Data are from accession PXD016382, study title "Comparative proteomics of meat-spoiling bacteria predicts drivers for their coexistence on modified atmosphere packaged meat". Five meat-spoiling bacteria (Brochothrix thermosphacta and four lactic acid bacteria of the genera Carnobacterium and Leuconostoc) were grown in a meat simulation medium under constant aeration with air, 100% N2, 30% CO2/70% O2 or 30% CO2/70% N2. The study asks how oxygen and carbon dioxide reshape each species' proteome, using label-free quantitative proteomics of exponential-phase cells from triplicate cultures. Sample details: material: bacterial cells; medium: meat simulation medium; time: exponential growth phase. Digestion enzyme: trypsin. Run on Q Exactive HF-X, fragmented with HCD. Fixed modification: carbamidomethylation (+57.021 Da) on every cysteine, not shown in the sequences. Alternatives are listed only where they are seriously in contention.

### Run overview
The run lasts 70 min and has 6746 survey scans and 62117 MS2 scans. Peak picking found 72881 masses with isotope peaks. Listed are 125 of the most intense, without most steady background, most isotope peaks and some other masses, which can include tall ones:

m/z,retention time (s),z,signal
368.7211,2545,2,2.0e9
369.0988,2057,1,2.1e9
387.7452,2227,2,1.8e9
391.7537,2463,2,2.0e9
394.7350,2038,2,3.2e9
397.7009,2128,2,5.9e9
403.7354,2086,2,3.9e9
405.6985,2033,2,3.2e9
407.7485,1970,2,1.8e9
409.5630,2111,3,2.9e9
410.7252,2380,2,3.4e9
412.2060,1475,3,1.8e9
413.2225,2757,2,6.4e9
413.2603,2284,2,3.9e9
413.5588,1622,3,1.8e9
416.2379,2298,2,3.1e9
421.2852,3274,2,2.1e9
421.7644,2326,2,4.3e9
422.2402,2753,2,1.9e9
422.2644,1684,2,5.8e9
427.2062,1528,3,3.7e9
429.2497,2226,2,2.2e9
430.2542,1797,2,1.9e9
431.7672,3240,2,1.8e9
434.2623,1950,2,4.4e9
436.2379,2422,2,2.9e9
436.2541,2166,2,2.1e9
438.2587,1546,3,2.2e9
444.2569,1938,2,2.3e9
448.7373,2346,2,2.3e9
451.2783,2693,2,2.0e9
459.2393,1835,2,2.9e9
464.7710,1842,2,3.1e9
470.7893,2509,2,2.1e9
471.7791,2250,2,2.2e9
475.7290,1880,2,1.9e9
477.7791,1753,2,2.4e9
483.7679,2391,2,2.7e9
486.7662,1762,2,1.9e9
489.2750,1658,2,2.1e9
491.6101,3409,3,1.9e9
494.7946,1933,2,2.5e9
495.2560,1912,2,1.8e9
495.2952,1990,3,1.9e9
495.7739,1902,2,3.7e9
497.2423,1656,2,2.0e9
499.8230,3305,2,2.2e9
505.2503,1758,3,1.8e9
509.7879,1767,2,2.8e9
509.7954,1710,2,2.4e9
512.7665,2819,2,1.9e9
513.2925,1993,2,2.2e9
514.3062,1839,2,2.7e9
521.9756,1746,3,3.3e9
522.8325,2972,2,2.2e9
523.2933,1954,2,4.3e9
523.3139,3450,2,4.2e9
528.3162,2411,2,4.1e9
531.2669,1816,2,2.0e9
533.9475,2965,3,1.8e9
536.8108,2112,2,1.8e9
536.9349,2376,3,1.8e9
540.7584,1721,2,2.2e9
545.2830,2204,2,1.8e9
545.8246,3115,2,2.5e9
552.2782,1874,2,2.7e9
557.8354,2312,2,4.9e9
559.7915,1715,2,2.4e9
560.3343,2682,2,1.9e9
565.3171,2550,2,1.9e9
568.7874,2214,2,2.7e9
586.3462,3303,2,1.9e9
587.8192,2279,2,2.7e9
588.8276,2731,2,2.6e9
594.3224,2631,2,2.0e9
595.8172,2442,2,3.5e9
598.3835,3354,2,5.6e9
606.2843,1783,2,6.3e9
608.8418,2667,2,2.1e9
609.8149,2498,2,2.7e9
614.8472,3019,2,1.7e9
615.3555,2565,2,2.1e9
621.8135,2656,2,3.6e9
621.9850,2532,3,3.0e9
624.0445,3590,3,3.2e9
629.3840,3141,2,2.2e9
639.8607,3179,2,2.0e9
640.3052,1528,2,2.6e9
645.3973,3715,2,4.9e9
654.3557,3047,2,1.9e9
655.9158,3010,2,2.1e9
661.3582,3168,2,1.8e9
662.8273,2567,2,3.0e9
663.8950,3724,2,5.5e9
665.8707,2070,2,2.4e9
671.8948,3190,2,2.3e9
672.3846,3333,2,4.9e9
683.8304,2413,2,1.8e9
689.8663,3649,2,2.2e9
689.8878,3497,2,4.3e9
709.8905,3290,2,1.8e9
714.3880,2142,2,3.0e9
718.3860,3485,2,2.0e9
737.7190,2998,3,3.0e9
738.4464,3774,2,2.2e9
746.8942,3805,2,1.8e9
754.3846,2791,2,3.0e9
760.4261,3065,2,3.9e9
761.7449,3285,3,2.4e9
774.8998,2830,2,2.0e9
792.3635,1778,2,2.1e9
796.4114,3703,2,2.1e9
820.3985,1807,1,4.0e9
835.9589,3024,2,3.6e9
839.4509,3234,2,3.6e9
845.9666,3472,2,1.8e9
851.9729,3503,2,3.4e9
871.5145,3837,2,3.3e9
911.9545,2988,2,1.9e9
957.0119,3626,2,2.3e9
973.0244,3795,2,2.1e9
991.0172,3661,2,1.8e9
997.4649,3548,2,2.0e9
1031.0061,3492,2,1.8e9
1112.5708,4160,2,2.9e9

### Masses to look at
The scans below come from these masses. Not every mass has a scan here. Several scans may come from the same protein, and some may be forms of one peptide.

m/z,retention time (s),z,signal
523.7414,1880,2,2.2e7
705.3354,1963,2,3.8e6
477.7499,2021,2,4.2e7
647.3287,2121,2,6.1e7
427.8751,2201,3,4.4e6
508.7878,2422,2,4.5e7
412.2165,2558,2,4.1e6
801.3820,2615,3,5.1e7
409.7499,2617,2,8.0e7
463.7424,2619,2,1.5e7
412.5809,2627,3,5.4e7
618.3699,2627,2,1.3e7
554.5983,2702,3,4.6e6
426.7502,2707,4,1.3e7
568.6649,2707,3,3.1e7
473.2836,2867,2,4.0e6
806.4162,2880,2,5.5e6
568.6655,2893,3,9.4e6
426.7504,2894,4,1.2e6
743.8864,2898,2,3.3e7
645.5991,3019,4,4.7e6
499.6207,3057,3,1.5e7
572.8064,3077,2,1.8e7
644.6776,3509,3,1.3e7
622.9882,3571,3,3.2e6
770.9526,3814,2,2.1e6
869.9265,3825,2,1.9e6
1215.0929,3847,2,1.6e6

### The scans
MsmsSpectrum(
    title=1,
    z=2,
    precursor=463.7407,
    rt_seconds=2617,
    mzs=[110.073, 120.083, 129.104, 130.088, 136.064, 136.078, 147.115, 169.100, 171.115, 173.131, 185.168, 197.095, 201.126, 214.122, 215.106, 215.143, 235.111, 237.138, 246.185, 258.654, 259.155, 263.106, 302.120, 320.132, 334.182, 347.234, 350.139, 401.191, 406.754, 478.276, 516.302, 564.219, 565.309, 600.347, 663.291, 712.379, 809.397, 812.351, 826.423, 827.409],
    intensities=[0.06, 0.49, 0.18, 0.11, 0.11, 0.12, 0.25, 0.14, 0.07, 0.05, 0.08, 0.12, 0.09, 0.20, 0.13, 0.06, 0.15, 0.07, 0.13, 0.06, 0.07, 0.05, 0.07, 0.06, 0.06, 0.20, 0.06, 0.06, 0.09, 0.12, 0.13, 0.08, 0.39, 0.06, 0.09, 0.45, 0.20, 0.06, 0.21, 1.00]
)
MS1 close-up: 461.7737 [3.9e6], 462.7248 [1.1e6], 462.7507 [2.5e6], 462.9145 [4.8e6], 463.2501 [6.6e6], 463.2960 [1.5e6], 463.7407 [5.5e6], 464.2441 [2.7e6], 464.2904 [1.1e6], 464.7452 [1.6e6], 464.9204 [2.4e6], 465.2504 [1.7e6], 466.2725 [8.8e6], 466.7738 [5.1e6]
Putative IDs: no reliable match

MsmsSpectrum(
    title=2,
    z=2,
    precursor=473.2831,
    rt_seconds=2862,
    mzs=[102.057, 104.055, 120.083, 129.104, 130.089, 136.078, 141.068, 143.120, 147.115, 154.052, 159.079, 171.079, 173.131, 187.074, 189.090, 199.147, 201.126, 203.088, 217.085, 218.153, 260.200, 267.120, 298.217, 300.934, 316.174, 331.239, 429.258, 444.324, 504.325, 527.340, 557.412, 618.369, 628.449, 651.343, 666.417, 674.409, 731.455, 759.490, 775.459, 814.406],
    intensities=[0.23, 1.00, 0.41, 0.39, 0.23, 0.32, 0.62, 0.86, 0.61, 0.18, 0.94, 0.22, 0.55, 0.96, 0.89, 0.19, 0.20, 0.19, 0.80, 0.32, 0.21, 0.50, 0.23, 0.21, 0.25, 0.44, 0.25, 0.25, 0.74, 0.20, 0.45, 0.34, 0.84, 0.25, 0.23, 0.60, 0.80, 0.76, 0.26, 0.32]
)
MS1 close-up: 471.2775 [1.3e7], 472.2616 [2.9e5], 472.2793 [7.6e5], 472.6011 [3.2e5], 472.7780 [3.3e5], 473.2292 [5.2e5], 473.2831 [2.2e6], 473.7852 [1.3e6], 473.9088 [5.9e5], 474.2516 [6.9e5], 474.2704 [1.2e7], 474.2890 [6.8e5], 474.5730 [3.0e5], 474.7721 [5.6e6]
Putative IDs:
#1 GEMALIIAK, 0.99
Fragment matches:
102.057: immonium E
104.055: immonium M
129.104: y1-H2O+
130.089: y1-NH3+
147.115: y1+
159.079: a2+
187.074: b2+
201.126: y2-NH3+
218.153: y2+
298.217: internal ALI
316.174: internal MAL
331.239: y3+
429.258: internal MALI
444.324: y4+
557.412: y5+
628.449: y6+
759.490: y7+

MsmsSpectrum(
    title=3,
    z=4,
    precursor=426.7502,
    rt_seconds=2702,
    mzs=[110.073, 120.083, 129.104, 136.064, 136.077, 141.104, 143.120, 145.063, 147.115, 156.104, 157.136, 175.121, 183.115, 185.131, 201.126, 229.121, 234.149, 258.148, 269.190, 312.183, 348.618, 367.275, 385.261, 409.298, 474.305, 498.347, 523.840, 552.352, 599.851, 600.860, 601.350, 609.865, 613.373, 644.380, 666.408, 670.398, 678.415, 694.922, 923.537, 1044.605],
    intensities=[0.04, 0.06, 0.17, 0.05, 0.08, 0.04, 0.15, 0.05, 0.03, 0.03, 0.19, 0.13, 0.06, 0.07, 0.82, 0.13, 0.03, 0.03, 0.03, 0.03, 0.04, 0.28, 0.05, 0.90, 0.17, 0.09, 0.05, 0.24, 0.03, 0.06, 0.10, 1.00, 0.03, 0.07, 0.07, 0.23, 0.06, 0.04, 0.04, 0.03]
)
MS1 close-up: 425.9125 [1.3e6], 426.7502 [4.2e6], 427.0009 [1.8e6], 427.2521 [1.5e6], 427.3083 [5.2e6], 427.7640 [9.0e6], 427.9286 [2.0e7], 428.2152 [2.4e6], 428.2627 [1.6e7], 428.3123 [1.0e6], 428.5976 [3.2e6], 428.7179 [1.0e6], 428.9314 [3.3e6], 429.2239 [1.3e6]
Putative IDs:
#1 DLSGIN(deam)GVIRPGIVHR, 0.99
Fragment matches:
110.073: immonium H
145.063: internal SG
175.121: y1+
201.126: a2+
229.121: b2+
258.148: internal LSG
312.183: y2+
474.305: y8++
523.840: y9++
552.352: y10++
601.350: y11-NH3++
609.865: y11++
666.408: y12++
678.415: y6+
694.922: y13++

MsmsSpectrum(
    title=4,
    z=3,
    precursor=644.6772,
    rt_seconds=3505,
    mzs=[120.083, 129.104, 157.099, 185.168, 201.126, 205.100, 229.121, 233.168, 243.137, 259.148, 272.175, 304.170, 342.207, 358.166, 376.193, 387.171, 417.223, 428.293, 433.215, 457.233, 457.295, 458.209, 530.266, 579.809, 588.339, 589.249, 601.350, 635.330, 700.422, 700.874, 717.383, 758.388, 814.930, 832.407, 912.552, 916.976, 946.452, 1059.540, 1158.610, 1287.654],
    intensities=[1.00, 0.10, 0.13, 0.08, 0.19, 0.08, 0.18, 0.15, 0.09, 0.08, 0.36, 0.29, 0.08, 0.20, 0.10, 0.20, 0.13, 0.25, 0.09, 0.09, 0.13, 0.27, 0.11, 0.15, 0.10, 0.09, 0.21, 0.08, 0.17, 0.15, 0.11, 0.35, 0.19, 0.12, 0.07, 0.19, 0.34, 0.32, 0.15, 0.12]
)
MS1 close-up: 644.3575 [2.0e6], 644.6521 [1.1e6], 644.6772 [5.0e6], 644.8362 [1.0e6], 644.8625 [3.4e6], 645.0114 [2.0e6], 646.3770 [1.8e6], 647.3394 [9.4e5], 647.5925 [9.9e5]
Putative IDs:
#1 VGFLDIEVLNDEMGKPR, 0.99
Fragment matches:
120.083: immonium F
129.104: a2+
157.099: b2+
201.126: internal LD-CO
205.100: internal GF
229.121: internal LD
243.137: internal IE
272.175: y2+
304.170: b3+
342.207: internal LDI
358.166: internal DIE
376.193: internal FLD
433.215: internal GFLD
457.233: internal DIEV
457.295: y4+
579.809: y10++
588.339: y5+
635.330: y11-H2O++
700.874: y12++
717.383: y6+
758.388: y13++
814.930: y14++
832.407: y7+
916.976: y16++
946.452: y8+
1059.540: y9+
1158.610: y10+
1287.654: y11+

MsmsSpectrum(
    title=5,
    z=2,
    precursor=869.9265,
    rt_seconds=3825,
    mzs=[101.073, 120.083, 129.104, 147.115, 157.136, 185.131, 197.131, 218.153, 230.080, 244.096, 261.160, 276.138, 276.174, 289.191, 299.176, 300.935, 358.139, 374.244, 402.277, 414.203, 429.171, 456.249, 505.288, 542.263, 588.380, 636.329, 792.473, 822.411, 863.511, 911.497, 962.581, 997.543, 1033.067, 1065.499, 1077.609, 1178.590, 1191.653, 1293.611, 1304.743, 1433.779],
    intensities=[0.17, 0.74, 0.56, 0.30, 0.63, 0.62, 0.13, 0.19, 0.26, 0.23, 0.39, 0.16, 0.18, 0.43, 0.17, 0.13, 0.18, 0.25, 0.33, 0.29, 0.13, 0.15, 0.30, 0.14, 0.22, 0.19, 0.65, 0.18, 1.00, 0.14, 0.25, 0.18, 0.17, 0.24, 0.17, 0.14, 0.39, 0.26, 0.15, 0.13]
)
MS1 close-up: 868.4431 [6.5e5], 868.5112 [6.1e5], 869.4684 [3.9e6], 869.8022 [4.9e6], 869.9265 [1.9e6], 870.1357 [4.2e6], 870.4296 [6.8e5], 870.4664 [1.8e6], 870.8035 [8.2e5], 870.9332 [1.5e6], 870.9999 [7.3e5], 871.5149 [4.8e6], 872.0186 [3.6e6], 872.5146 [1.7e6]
Putative IDs:
#1 LGFQDLDQWMMLNK, 0.98
Fragment matches:
101.073: immonium Q
120.083: immonium F
129.104: y1-H2O+
147.115: y1+
261.160: y2+
374.244: y3+
505.288: y4+
636.329: y5+
822.411: y6+
1065.499: y8+
1178.590: y9+
1293.611: y10+

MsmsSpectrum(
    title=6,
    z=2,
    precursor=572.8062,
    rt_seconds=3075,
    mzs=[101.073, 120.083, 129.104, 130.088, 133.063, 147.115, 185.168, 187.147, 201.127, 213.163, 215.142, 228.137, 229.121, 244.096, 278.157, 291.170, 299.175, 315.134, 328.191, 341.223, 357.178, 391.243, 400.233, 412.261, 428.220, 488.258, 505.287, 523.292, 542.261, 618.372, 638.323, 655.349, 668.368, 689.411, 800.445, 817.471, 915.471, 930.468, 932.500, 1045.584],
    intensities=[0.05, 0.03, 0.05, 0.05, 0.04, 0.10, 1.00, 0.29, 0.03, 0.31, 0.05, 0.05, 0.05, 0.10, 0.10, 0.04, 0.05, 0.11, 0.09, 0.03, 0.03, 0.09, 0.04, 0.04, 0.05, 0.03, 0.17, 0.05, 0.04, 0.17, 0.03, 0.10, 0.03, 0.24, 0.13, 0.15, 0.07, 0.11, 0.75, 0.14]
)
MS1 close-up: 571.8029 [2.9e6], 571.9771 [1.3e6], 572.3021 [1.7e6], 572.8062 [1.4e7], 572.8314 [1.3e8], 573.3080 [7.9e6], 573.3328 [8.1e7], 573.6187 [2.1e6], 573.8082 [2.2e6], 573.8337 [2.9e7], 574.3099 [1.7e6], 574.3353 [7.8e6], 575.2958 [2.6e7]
Putative IDs:
#1 TLDFTYLSGK, 0.85
#2 something else, 0.15
Fragment matches:
120.083: immonium F
129.104: y1-H2O+
130.088: y1-NH3+
147.115: y1+
187.147: a2+
215.142: b2+
291.170: y3+
668.368: y6+
930.468: y8+
Probable second peptide in the scan: VLDQALNLMK, charge 2, m/z 572.83; its peaks: b2+ 213.163, y2+ 278.157, b3+ 328.191, y3+ 391.243, y4+ 505.287, y5+ 618.372, y6+ 689.411, y7+ 817.471, y8+ 932.500, y9+ 1045.584

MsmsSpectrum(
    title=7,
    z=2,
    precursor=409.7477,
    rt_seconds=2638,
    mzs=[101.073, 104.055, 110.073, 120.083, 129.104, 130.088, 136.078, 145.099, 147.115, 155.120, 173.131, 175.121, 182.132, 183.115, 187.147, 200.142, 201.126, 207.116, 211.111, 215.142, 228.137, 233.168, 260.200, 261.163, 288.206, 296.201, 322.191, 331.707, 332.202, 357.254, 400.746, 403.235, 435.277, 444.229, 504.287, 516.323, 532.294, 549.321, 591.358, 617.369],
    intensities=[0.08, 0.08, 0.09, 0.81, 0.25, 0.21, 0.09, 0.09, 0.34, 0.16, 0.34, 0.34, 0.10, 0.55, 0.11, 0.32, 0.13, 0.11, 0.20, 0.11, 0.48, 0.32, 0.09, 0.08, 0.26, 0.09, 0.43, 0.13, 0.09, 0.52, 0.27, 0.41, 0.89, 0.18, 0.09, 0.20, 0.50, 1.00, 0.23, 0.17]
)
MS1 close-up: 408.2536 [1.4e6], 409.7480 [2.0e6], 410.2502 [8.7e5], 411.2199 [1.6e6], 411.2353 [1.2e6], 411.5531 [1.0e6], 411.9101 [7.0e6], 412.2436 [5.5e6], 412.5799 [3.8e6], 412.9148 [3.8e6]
Putative IDs:
#1 QVSFPLK, 0.95
Fragment matches:
101.073: a1+
120.083: immonium F
129.104: y1-H2O+
130.088: y1-NH3+
147.115: y1+
200.142: a2+
211.111: b2-NH3+
228.137: b2+
260.200: y2+
357.254: y3+
400.746: prec-H2O++
444.229: b4-H2O+
591.358: y5+

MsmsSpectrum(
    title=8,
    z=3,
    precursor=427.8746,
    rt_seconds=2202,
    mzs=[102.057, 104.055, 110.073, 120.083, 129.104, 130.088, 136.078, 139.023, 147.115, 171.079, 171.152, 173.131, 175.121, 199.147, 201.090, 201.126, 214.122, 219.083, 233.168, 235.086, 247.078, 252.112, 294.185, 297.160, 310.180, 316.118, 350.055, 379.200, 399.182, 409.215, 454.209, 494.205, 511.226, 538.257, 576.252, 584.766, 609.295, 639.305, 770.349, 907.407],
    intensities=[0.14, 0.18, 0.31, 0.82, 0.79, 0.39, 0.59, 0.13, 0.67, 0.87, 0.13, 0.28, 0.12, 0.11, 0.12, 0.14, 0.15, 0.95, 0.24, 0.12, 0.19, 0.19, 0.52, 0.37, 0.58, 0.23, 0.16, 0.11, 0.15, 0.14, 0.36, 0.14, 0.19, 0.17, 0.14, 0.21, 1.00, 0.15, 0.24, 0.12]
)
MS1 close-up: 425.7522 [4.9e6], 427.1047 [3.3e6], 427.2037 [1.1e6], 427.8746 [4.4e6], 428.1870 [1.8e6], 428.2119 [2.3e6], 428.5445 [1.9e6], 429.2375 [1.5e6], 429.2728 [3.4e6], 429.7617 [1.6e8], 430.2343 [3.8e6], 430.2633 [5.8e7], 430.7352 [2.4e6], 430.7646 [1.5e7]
Putative IDs:
#1 LFNHMEAEYK, 0.99
Fragment matches:
102.057: immonium E
104.055: immonium M
110.073: immonium H
120.083: immonium F
129.104: y1-H2O+
130.088: y1-NH3+
136.078: immonium Y
147.115: y1+
201.090: internal EA
233.168: a2+
252.112: internal NH
310.180: y2+
399.182: internal FNH
454.209: y7++
511.226: y8++
576.252: y9-NH3++
584.766: y9++
639.305: y5+
770.349: y6+
907.407: y7+

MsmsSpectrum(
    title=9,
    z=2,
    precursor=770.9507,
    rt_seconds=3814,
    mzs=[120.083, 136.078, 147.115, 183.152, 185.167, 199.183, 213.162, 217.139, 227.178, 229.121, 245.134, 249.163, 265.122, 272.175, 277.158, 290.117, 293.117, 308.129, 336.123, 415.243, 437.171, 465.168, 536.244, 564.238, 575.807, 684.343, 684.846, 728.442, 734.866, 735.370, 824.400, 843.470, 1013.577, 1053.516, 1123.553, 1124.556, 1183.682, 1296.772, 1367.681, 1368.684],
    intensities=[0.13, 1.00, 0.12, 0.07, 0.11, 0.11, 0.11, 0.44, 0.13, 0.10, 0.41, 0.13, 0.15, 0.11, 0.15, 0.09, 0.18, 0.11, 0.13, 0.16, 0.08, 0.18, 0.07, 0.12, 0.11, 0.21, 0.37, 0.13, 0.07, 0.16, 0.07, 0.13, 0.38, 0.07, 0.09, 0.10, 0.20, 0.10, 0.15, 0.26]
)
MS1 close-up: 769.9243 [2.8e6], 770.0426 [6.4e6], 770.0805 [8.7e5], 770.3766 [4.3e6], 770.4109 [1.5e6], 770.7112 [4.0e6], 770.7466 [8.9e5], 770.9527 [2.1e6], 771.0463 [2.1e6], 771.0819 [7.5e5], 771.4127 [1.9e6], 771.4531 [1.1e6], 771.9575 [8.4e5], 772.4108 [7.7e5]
Putative IDs:
#1 MIIGIGLDLTEIPR, 0.99
Fragment matches:
217.139: a2+
245.134: b2+
272.175: y2+
415.243: b4+
728.442: y6+
843.470: y7+
1013.577: y9+
1183.682: y11+
1296.772: y12+

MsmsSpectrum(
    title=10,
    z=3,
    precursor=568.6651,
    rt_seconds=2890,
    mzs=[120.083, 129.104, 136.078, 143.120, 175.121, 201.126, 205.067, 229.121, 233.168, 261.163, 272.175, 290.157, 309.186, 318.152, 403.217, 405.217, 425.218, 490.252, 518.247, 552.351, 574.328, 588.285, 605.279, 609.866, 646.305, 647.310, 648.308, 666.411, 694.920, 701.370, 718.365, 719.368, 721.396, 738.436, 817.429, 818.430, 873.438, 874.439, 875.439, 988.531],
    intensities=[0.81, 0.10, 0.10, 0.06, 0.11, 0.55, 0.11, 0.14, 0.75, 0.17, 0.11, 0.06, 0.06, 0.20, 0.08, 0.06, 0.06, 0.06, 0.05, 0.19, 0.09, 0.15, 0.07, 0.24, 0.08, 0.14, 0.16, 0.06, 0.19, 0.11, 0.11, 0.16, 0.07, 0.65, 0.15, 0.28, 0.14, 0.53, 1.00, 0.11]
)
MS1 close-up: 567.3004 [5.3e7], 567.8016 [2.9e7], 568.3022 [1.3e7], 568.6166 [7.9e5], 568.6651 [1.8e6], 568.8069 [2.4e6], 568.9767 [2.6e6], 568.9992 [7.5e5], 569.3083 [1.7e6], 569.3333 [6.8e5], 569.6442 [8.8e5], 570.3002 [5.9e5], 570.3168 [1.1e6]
The same neutral mass as scan 3, at another charge, but 3 min later. Recurring here: scan 3's b2+, y1+, y10++, y11++, y12++ and y13++.
Putative IDs:
#1 DLSGIN(deam)GVIRPGIVHR, 0.90
Fragment matches:
175.121: y1+
201.126: a2+
229.121: b2+
552.351: y10++
609.866: y11++
666.411: y12++
694.920: y13++
738.436: y14++

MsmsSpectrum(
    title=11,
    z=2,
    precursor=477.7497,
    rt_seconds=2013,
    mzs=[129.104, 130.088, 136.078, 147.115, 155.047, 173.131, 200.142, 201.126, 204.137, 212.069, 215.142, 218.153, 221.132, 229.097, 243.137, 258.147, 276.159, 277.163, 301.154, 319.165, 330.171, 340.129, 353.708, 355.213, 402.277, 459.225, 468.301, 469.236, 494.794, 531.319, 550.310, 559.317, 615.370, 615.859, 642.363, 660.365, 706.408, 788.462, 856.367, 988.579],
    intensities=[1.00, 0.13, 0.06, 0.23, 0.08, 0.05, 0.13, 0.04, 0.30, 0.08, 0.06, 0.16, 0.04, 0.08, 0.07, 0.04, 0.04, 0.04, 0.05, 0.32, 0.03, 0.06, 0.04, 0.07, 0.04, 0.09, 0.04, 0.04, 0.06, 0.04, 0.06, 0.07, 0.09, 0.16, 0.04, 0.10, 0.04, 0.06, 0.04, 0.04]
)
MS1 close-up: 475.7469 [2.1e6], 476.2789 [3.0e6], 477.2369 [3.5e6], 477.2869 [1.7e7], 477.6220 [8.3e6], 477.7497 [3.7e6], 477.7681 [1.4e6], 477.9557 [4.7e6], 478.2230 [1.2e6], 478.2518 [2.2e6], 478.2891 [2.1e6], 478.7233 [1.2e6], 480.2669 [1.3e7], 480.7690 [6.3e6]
Putative IDs:
#1 GN(-nh3)GQFLHAK, 0.50
#2 GNGQ(-nh3)FLHAK, 0.20
#3 something else, 0.30
The fragments leave the site open.
Fragment matches, assuming the first:
129.104: y1-H2O+
130.088: y1-NH3+
147.115: y1+
155.047: b2+
200.142: y2-H2O+
201.126: y2-NH3+
212.069: b3+
218.153: y2+
340.129: b4+
355.213: y3+
468.301: y4+
469.236: prec-NH3++
615.370: y5+

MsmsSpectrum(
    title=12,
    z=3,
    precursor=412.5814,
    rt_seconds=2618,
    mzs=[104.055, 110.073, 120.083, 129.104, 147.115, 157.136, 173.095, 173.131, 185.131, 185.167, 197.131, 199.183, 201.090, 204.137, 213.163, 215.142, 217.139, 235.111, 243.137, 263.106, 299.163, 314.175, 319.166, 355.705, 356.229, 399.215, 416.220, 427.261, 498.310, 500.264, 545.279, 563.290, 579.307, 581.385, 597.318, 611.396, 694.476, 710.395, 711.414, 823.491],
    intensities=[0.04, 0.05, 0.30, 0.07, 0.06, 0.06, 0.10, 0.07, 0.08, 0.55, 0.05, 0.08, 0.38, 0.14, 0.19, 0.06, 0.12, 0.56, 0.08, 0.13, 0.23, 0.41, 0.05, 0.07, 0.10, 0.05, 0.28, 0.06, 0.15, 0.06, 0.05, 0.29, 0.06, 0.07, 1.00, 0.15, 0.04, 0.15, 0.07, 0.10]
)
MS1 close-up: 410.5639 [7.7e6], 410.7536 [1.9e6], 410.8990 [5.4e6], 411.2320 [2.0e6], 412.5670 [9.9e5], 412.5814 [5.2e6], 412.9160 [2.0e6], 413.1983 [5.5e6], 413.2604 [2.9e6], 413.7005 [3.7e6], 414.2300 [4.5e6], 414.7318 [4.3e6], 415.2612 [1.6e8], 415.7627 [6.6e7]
Putative IDs:
#1 VLAELLPTHSR, 0.99
Fragment matches:
110.073: immonium H
185.167: a2+
213.163: b2+
299.163: y5++
314.175: internal LAE
355.705: y6++
399.215: y3+
427.261: internal LAEL
500.264: y4+
579.307: y5-H2O+
597.318: y5+
823.491: y7+

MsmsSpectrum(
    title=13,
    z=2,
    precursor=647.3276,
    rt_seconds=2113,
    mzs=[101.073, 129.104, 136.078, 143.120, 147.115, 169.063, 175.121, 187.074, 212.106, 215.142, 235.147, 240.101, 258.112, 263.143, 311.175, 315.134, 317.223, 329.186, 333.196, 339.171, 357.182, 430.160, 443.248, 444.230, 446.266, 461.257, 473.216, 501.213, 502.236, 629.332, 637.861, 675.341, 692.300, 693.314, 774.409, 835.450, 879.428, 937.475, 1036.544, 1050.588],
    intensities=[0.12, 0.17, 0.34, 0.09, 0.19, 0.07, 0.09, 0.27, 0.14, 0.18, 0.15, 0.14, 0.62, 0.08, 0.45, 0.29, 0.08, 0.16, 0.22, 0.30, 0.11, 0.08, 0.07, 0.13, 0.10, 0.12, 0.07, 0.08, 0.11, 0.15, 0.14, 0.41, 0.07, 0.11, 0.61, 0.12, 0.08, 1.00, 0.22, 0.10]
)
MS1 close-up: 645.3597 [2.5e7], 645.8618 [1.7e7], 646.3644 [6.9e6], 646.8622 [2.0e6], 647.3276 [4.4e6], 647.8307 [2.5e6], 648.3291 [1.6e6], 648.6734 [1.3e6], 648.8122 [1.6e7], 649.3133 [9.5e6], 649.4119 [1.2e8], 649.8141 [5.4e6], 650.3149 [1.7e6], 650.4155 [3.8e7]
Putative IDs:
#1 EGAVYVNDEAVK, 0.99
Fragment matches:
129.104: y1-H2O+
136.078: immonium Y
147.115: y1+
169.063: b2-H2O+
187.074: b2+
235.147: internal VY-CO
240.101: b3-H2O+
258.112: b3+
263.143: internal VY
317.223: y3+
329.186: a4+
339.171: b4-H2O+
357.182: b4+
430.160: internal NDEA
446.266: y4+
502.236: b5-H2O+
675.341: y6+
774.409: y7+
937.475: y8+
1036.544: y9+

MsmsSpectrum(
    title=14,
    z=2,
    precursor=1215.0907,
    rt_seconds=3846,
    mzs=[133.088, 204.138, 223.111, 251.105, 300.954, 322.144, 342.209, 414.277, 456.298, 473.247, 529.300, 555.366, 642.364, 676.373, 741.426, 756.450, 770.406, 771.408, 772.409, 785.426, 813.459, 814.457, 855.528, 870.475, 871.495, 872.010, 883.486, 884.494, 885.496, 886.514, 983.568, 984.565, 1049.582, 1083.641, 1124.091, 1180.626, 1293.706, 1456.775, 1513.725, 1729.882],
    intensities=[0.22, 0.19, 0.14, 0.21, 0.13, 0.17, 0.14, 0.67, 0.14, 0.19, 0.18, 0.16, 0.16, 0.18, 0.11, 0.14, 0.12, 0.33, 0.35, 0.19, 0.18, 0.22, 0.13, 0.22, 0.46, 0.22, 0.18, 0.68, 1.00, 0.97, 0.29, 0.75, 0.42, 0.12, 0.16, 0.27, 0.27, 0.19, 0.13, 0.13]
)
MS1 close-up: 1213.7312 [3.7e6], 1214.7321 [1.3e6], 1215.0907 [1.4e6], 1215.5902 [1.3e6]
Putative IDs:
#1 SYATNYDSAYLMYPIFDPIGK, 0.99
Fragment matches:
204.138: y2+
223.111: a2+
251.105: b2+
322.144: b3+
414.277: y4+
473.247: internal PIFD
529.300: y5+
676.373: y6+
886.514: y8+
1049.582: y9+
1180.626: y10+
1293.706: y11+
1456.775: y12+
1729.882: y15+

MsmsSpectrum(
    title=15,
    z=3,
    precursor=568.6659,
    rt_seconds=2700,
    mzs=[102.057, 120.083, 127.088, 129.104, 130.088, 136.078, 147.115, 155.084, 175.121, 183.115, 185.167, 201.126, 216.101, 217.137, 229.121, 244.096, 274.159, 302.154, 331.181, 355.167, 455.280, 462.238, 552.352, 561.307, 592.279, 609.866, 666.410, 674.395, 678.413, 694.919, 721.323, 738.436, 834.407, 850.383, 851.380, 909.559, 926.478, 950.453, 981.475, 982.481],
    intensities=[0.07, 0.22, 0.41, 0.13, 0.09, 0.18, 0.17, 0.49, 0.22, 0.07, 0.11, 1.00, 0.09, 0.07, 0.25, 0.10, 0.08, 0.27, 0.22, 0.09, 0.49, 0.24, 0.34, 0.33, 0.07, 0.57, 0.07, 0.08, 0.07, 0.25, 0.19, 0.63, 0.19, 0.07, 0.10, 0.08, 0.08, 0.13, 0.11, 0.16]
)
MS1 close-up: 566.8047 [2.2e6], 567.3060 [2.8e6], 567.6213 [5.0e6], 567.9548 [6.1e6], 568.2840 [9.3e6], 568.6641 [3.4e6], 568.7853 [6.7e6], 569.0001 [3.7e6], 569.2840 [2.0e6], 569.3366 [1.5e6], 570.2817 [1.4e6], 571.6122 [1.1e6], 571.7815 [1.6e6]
Same precursor as scan 10, but 3 min earlier. The peaks in common include that scan's b2+, y1+, y10++, y11++, y12++, y13++ and y14++.
Putative IDs:
#1 DLSGIN(deam)GVIRPGIVHR, 0.90
Fragment matches:
127.088: internal PG-CO
155.084: internal PG
175.121: y1+
201.126: a2+
229.121: b2+
355.167: b4-H2O+
552.352: y10++
609.866: y11++
666.410: y12++
678.413: y6+
694.919: y13++
738.436: y14++

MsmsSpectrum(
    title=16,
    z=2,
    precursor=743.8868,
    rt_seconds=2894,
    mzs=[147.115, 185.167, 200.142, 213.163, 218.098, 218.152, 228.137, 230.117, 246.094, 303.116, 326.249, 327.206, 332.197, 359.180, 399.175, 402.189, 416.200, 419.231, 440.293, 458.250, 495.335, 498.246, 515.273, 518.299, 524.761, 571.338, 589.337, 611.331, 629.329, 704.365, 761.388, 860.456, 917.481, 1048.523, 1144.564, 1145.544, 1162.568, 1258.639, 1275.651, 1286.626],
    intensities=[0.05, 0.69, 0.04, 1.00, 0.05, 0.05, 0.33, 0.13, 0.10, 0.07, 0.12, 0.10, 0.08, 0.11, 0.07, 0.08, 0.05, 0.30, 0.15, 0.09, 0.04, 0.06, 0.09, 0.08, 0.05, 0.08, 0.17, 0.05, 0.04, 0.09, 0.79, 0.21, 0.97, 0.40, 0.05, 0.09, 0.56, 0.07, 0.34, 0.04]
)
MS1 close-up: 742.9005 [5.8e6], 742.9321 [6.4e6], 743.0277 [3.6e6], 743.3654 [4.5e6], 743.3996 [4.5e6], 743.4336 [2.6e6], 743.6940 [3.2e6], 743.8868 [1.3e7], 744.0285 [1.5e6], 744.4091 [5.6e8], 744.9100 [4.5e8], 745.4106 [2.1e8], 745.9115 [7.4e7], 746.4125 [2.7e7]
Putative IDs: unknown

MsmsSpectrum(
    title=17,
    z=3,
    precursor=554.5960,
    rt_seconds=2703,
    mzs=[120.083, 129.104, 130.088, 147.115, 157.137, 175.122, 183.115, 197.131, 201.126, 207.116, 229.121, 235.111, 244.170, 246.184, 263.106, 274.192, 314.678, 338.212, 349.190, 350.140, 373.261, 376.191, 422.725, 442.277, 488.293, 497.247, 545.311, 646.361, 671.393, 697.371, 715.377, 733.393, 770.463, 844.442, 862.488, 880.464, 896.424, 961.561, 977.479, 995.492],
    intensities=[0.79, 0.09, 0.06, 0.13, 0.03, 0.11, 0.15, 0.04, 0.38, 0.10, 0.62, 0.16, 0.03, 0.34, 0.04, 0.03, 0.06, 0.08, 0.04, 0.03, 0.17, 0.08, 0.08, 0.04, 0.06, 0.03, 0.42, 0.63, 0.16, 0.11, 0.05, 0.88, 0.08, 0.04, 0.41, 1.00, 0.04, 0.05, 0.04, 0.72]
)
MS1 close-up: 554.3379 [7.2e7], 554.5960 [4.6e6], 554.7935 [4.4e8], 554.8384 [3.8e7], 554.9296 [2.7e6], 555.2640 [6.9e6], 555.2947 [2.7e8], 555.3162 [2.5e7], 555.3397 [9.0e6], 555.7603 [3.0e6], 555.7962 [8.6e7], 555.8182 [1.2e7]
Putative IDs: none found

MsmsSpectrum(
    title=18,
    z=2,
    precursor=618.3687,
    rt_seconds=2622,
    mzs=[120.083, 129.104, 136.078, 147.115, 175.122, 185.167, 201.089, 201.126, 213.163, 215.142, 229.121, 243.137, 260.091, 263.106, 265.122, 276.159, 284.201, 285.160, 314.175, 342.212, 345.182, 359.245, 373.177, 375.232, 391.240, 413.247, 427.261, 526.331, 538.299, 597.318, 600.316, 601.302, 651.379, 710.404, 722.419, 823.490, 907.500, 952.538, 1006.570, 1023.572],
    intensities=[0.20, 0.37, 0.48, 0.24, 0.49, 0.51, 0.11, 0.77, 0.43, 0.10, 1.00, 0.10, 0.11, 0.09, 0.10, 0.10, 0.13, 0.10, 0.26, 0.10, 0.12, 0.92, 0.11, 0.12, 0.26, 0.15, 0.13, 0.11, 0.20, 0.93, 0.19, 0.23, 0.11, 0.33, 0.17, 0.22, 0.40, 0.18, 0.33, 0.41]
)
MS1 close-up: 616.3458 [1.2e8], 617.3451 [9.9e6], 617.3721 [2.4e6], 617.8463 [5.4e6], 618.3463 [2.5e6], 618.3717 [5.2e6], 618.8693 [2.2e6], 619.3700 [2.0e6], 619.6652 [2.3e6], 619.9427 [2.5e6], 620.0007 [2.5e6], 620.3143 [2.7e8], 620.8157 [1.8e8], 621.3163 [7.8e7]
Same neutral mass as scan 12, at another charge and at about the same time. Recurring here: scan 12's b2+, y5+ and y7+.
Putative IDs:
#1 VLAELLPTHSR, 0.99
Fragment matches:
175.122: y1+
185.167: a2+
213.163: b2+
284.201: b3+
314.175: internal LAE
413.247: b4+
427.261: internal LAEL
526.331: b5+
597.318: y5+
710.404: y6+
823.490: y7+
952.538: y8+
1023.572: y9+
Probable second peptide in the scan: VEVGQAIYVEK, charge 2, m/z 617.85; its peaks: y1+ 147.115, b2+ 229.121, y2+ 276.159, y3+ 375.232, y4+ 538.299, y5+ 651.379, y6+ 722.419, y8+ 907.500, y9+ 1006.570

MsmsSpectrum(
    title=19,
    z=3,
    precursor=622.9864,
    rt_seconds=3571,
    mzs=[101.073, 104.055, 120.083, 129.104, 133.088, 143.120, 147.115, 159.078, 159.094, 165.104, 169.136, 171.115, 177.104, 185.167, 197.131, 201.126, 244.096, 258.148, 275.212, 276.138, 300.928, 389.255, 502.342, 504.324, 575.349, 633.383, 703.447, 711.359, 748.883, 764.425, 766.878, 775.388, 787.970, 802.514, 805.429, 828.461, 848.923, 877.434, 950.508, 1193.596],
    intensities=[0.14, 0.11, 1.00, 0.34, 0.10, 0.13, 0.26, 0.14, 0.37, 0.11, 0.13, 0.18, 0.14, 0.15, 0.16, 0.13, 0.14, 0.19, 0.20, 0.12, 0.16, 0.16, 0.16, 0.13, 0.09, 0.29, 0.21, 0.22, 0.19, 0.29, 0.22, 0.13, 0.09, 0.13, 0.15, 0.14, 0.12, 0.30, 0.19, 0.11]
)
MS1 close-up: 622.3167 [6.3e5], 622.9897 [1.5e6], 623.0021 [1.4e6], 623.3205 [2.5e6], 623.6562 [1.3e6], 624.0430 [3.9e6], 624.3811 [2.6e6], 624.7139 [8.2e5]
Relative to scan 5, this peptide measures about 128.10 Da heavier. The peaks in common include that scan's y1+. Moved by the same mass: scan 5's y2+ to 389.255 (y3+ here), y3+ to 502.342 (y4+ here), y4+ to 633.383 (y5+ here), y5+ to 764.425 (y6+ here), y6+ to 950.508 (y7+ here).
Putative IDs:
#1 LGFQDLDQWMMLNKK, 0.99
Fragment matches:
101.073: immonium Q
104.055: immonium M
120.083: immonium F
129.104: y1-H2O+
143.120: a2+
147.115: y1+
159.094: immonium W
171.115: b2+
244.096: internal QD
275.212: y2+
276.138: internal FQ
389.255: y3+
502.342: y4+
633.383: y5+
711.359: y11++
764.425: y6+
766.878: y12-NH3++
775.388: y12++
848.923: y13++
877.434: y14++
950.508: y7+
1193.596: y9+

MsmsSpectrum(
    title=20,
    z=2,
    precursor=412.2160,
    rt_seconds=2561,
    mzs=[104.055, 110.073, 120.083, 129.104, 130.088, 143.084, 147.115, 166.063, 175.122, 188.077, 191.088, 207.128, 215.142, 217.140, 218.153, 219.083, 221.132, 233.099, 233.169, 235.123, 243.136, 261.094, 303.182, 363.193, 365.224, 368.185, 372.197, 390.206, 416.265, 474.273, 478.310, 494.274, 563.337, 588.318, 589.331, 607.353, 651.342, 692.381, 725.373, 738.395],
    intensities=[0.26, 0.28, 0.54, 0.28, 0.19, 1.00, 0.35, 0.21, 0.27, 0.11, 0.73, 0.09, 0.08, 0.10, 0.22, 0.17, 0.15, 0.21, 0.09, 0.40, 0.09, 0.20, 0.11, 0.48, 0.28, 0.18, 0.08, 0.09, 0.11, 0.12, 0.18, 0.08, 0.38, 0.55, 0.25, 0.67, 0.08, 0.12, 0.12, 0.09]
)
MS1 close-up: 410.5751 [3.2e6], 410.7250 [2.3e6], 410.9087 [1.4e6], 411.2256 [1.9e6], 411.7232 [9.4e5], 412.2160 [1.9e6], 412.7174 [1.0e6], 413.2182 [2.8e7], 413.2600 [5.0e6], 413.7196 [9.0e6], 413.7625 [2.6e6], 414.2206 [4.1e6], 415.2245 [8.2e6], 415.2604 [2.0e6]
Putative IDs:
#1 MEFLAGR, 0.99
Fragment matches:
104.055: immonium M
120.083: immonium F
175.122: y1+
233.099: a2+
261.094: b2+
303.182: y3+
372.197: internal EFL-H2O
390.206: internal EFL
416.265: y4+
563.337: y5+
692.381: y6+

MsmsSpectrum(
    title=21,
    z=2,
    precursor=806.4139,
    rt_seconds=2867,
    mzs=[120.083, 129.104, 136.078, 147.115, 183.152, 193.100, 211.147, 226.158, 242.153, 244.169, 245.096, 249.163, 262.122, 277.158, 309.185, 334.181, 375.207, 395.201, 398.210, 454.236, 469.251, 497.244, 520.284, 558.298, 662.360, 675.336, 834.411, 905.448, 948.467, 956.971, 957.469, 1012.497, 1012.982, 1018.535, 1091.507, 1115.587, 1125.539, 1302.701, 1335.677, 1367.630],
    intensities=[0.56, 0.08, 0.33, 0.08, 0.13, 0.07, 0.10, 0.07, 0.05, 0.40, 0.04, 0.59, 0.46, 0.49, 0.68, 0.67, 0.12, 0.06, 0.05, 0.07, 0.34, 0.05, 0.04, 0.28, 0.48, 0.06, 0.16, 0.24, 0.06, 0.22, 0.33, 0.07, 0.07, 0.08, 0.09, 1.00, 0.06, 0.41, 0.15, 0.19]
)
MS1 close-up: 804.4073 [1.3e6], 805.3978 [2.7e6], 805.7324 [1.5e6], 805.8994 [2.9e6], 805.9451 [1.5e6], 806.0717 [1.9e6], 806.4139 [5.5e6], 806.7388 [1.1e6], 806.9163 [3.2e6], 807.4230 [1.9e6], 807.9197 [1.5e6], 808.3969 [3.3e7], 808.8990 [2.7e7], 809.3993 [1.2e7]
Putative IDs:
#1 YIGYPIAGDPTYGPK, 0.99
Fragment matches:
129.104: y1-H2O+
136.078: immonium Y
147.115: y1+
183.152: internal PI-CO
211.147: internal PI
226.158: y2-H2O+
242.153: internal IAG
244.169: y2+
249.163: a2+
277.158: b2+
334.181: b3+
454.236: internal PIAGD
469.251: a4+
497.244: b4+
558.298: y11++
662.360: y6+
834.411: y8+
905.448: y9+
1018.535: y10+
1115.587: y11+
1335.677: y13+

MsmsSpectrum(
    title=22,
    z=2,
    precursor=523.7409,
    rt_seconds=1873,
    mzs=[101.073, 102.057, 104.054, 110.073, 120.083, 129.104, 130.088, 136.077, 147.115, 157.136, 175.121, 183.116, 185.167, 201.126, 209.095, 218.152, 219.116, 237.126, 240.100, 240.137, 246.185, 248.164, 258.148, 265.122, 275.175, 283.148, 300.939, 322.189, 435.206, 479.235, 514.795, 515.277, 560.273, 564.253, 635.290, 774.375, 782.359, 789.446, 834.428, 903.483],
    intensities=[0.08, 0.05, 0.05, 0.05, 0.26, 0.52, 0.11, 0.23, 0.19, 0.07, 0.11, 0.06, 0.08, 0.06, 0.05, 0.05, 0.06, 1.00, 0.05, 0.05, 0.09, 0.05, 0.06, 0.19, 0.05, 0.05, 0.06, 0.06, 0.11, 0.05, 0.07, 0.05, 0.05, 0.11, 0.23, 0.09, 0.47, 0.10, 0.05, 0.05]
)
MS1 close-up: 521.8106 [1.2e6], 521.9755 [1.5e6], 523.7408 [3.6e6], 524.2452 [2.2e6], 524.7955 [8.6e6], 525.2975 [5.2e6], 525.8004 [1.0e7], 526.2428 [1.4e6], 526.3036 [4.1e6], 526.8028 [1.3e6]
Putative IDs:
#1 TYFAECQK, 0.99
Fragment matches:
101.073: immonium Q
102.057: immonium E
120.083: immonium F
129.104: y1-H2O+
130.088: y1-NH3+
136.077: immonium Y
147.115: y1+
219.116: internal FA
237.126: a2+
258.148: y2-NH3+
265.122: b2+
275.175: y2+
435.206: y3+
564.253: y4+
635.290: y5+
782.359: y6+

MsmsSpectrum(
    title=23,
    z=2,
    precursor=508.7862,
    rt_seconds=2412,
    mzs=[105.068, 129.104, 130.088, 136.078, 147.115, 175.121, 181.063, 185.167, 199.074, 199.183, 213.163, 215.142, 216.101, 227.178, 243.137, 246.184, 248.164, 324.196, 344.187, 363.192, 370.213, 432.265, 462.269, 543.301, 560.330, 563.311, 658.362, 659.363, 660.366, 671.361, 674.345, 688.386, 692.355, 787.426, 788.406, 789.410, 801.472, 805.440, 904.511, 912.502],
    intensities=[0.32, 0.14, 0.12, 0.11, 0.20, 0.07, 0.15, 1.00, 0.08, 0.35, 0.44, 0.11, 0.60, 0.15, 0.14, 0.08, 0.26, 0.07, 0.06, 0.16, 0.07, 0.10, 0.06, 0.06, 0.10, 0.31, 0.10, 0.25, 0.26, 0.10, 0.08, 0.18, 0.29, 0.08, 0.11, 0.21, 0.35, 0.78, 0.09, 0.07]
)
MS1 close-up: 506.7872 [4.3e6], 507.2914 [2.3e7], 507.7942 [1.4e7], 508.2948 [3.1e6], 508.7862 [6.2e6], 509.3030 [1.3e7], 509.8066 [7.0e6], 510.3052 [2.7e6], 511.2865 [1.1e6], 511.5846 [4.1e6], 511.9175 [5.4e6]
Putative IDs:
#1 SQIQQWVK, 0.99
Fragment matches:
129.104: y1-H2O+
130.088: y1-NH3+
147.115: y1+
199.074: b2-NH3+
216.101: b2+
246.184: y2+
370.213: internal QIQ
432.265: y3+
543.301: y4-NH3+
560.330: y4+
671.361: y5-NH3+
688.386: y5+
801.472: y6+
912.502: y7-NH3+

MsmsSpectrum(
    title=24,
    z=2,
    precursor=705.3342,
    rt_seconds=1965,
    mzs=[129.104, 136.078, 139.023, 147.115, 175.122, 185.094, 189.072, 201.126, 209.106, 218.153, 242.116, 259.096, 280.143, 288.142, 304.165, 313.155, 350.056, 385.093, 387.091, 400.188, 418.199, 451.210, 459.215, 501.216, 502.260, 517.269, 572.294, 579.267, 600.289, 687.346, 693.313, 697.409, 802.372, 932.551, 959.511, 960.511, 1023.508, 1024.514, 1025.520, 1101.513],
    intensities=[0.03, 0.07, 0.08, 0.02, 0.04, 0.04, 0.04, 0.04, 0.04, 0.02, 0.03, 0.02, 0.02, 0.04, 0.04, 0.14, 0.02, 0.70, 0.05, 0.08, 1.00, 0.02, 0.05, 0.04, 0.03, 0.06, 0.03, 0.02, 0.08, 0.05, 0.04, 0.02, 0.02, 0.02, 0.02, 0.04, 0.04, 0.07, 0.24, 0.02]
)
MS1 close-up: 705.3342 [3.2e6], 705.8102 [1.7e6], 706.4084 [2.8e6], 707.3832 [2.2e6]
Putative IDs: no peptide assigned

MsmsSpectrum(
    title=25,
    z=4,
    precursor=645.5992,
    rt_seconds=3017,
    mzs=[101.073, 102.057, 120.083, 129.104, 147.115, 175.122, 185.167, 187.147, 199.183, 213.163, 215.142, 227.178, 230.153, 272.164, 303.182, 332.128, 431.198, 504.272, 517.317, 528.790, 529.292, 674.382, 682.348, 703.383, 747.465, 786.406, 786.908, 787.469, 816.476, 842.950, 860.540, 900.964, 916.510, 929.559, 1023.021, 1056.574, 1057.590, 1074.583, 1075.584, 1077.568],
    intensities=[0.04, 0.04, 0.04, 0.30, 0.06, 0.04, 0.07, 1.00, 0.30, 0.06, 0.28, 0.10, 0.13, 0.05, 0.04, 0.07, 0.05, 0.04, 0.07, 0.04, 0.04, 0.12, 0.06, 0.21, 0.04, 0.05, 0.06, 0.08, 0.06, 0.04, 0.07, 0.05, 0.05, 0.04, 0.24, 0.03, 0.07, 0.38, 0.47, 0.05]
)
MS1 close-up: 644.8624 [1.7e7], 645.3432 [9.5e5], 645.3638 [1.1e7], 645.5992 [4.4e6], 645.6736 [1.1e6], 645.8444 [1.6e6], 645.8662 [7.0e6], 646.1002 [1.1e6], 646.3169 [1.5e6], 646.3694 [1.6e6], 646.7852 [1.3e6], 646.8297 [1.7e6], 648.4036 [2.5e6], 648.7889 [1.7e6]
Putative IDs: no peptide assigned

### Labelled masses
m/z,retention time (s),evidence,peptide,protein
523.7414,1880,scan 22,TYFAECQK,GNAT family N-acetyltransferase (A0A7Z8CYK1)
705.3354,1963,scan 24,unknown,-
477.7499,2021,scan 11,GN(-nh3)GQFLHAK (uncertain),"Pseudouridine synthase (A0AAW8R7Y0), if the peptide is right"
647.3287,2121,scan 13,EGAVYVNDEAVK,Pseudouridine synthase (A0AAW8R7Y0)
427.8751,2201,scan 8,LFNHMEAEYK,Hydrolase (A0A7Z8D1J3)
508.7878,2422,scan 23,SQIQQWVK,Pseudouridine synthase (A0AAW8R7Y0)
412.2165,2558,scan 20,MEFLAGR,acpS
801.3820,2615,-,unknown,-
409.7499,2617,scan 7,QVSFPLK,acpS
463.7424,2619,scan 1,unknown,-
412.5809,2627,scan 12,VLAELLPTHSR,Pseudouridine synthase (A0AAW8R7Y0)
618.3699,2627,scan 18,VLAELLPTHSR,Pseudouridine synthase (A0AAW8R7Y0)
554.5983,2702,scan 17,unknown,-
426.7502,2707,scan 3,DLSGIN(deam)GVIRPGIVHR,Pseudouridine synthase (A0AAW8R7Y0)
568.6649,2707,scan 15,DLSGIN(deam)GVIRPGIVHR,Pseudouridine synthase (A0AAW8R7Y0)
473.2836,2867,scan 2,GEMALIIAK,Cation:proton antiporter (A0A2R8A2I2)
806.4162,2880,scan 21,YIGYPIAGDPTYGPK,Pseudouridine synthase (A0AAW8R7Y0)
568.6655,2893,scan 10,DLSGIN(deam)GVIRPGIVHR,Pseudouridine synthase (A0AAW8R7Y0)
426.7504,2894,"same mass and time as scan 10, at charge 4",DLSGIN(deam)GVIRPGIVHR,Pseudouridine synthase (A0AAW8R7Y0)
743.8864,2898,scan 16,unknown,-
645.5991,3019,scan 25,unknown,-
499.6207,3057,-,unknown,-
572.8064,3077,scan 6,TLDFTYLSGK,GNAT family N-acetyltransferase (A0A7Z8CYK1)
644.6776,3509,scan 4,VGFLDIEVLNDEMGKPR,acpS
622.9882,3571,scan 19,LGFQDLDQWMMLNKK,GNAT family N-acetyltransferase (A0A7Z8CYK1)
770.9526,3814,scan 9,MIIGIGLDLTEIPR,acpS
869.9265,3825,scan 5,LGFQDLDQWMMLNK,GNAT family N-acetyltransferase (A0A7Z8CYK1)
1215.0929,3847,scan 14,SYATNYDSAYLMYPIFDPIGK,Hydrolase (A0A7Z8D1J3)

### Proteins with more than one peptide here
- Scans 3, 10, 12, 13, 15, 18, 21 and 23: 5 peptides of Pseudouridine synthase (MX635_05320, A0AAW8R7Y0). These scans cover residues 19-49, 120-135 and 241-255 of its 302 residues. Scan 11 may belong here too.
- Scans 4, 7, 9 and 20: 4 peptides of Holo-[acyl-carrier-protein] synthase (acpS, A0A2R7ZVL4). These scans cover residues 1-14, 22-28, 47-53 and 71-87 of its 117 residues.
- Scans 5, 6, 19 and 22: 4 peptides of GNAT family N-acetyltransferase (CKN69_06790, A0A7Z8CYK1). These scans cover residues 84-93, 112-119 and 244-258 of its 258 residues.
- Scans 8 and 14: 2 peptides of Hydrolase (CKN69_04515, A0A7Z8D1J3). These scans cover residues 142-162 and 236-245 of its 359 residues.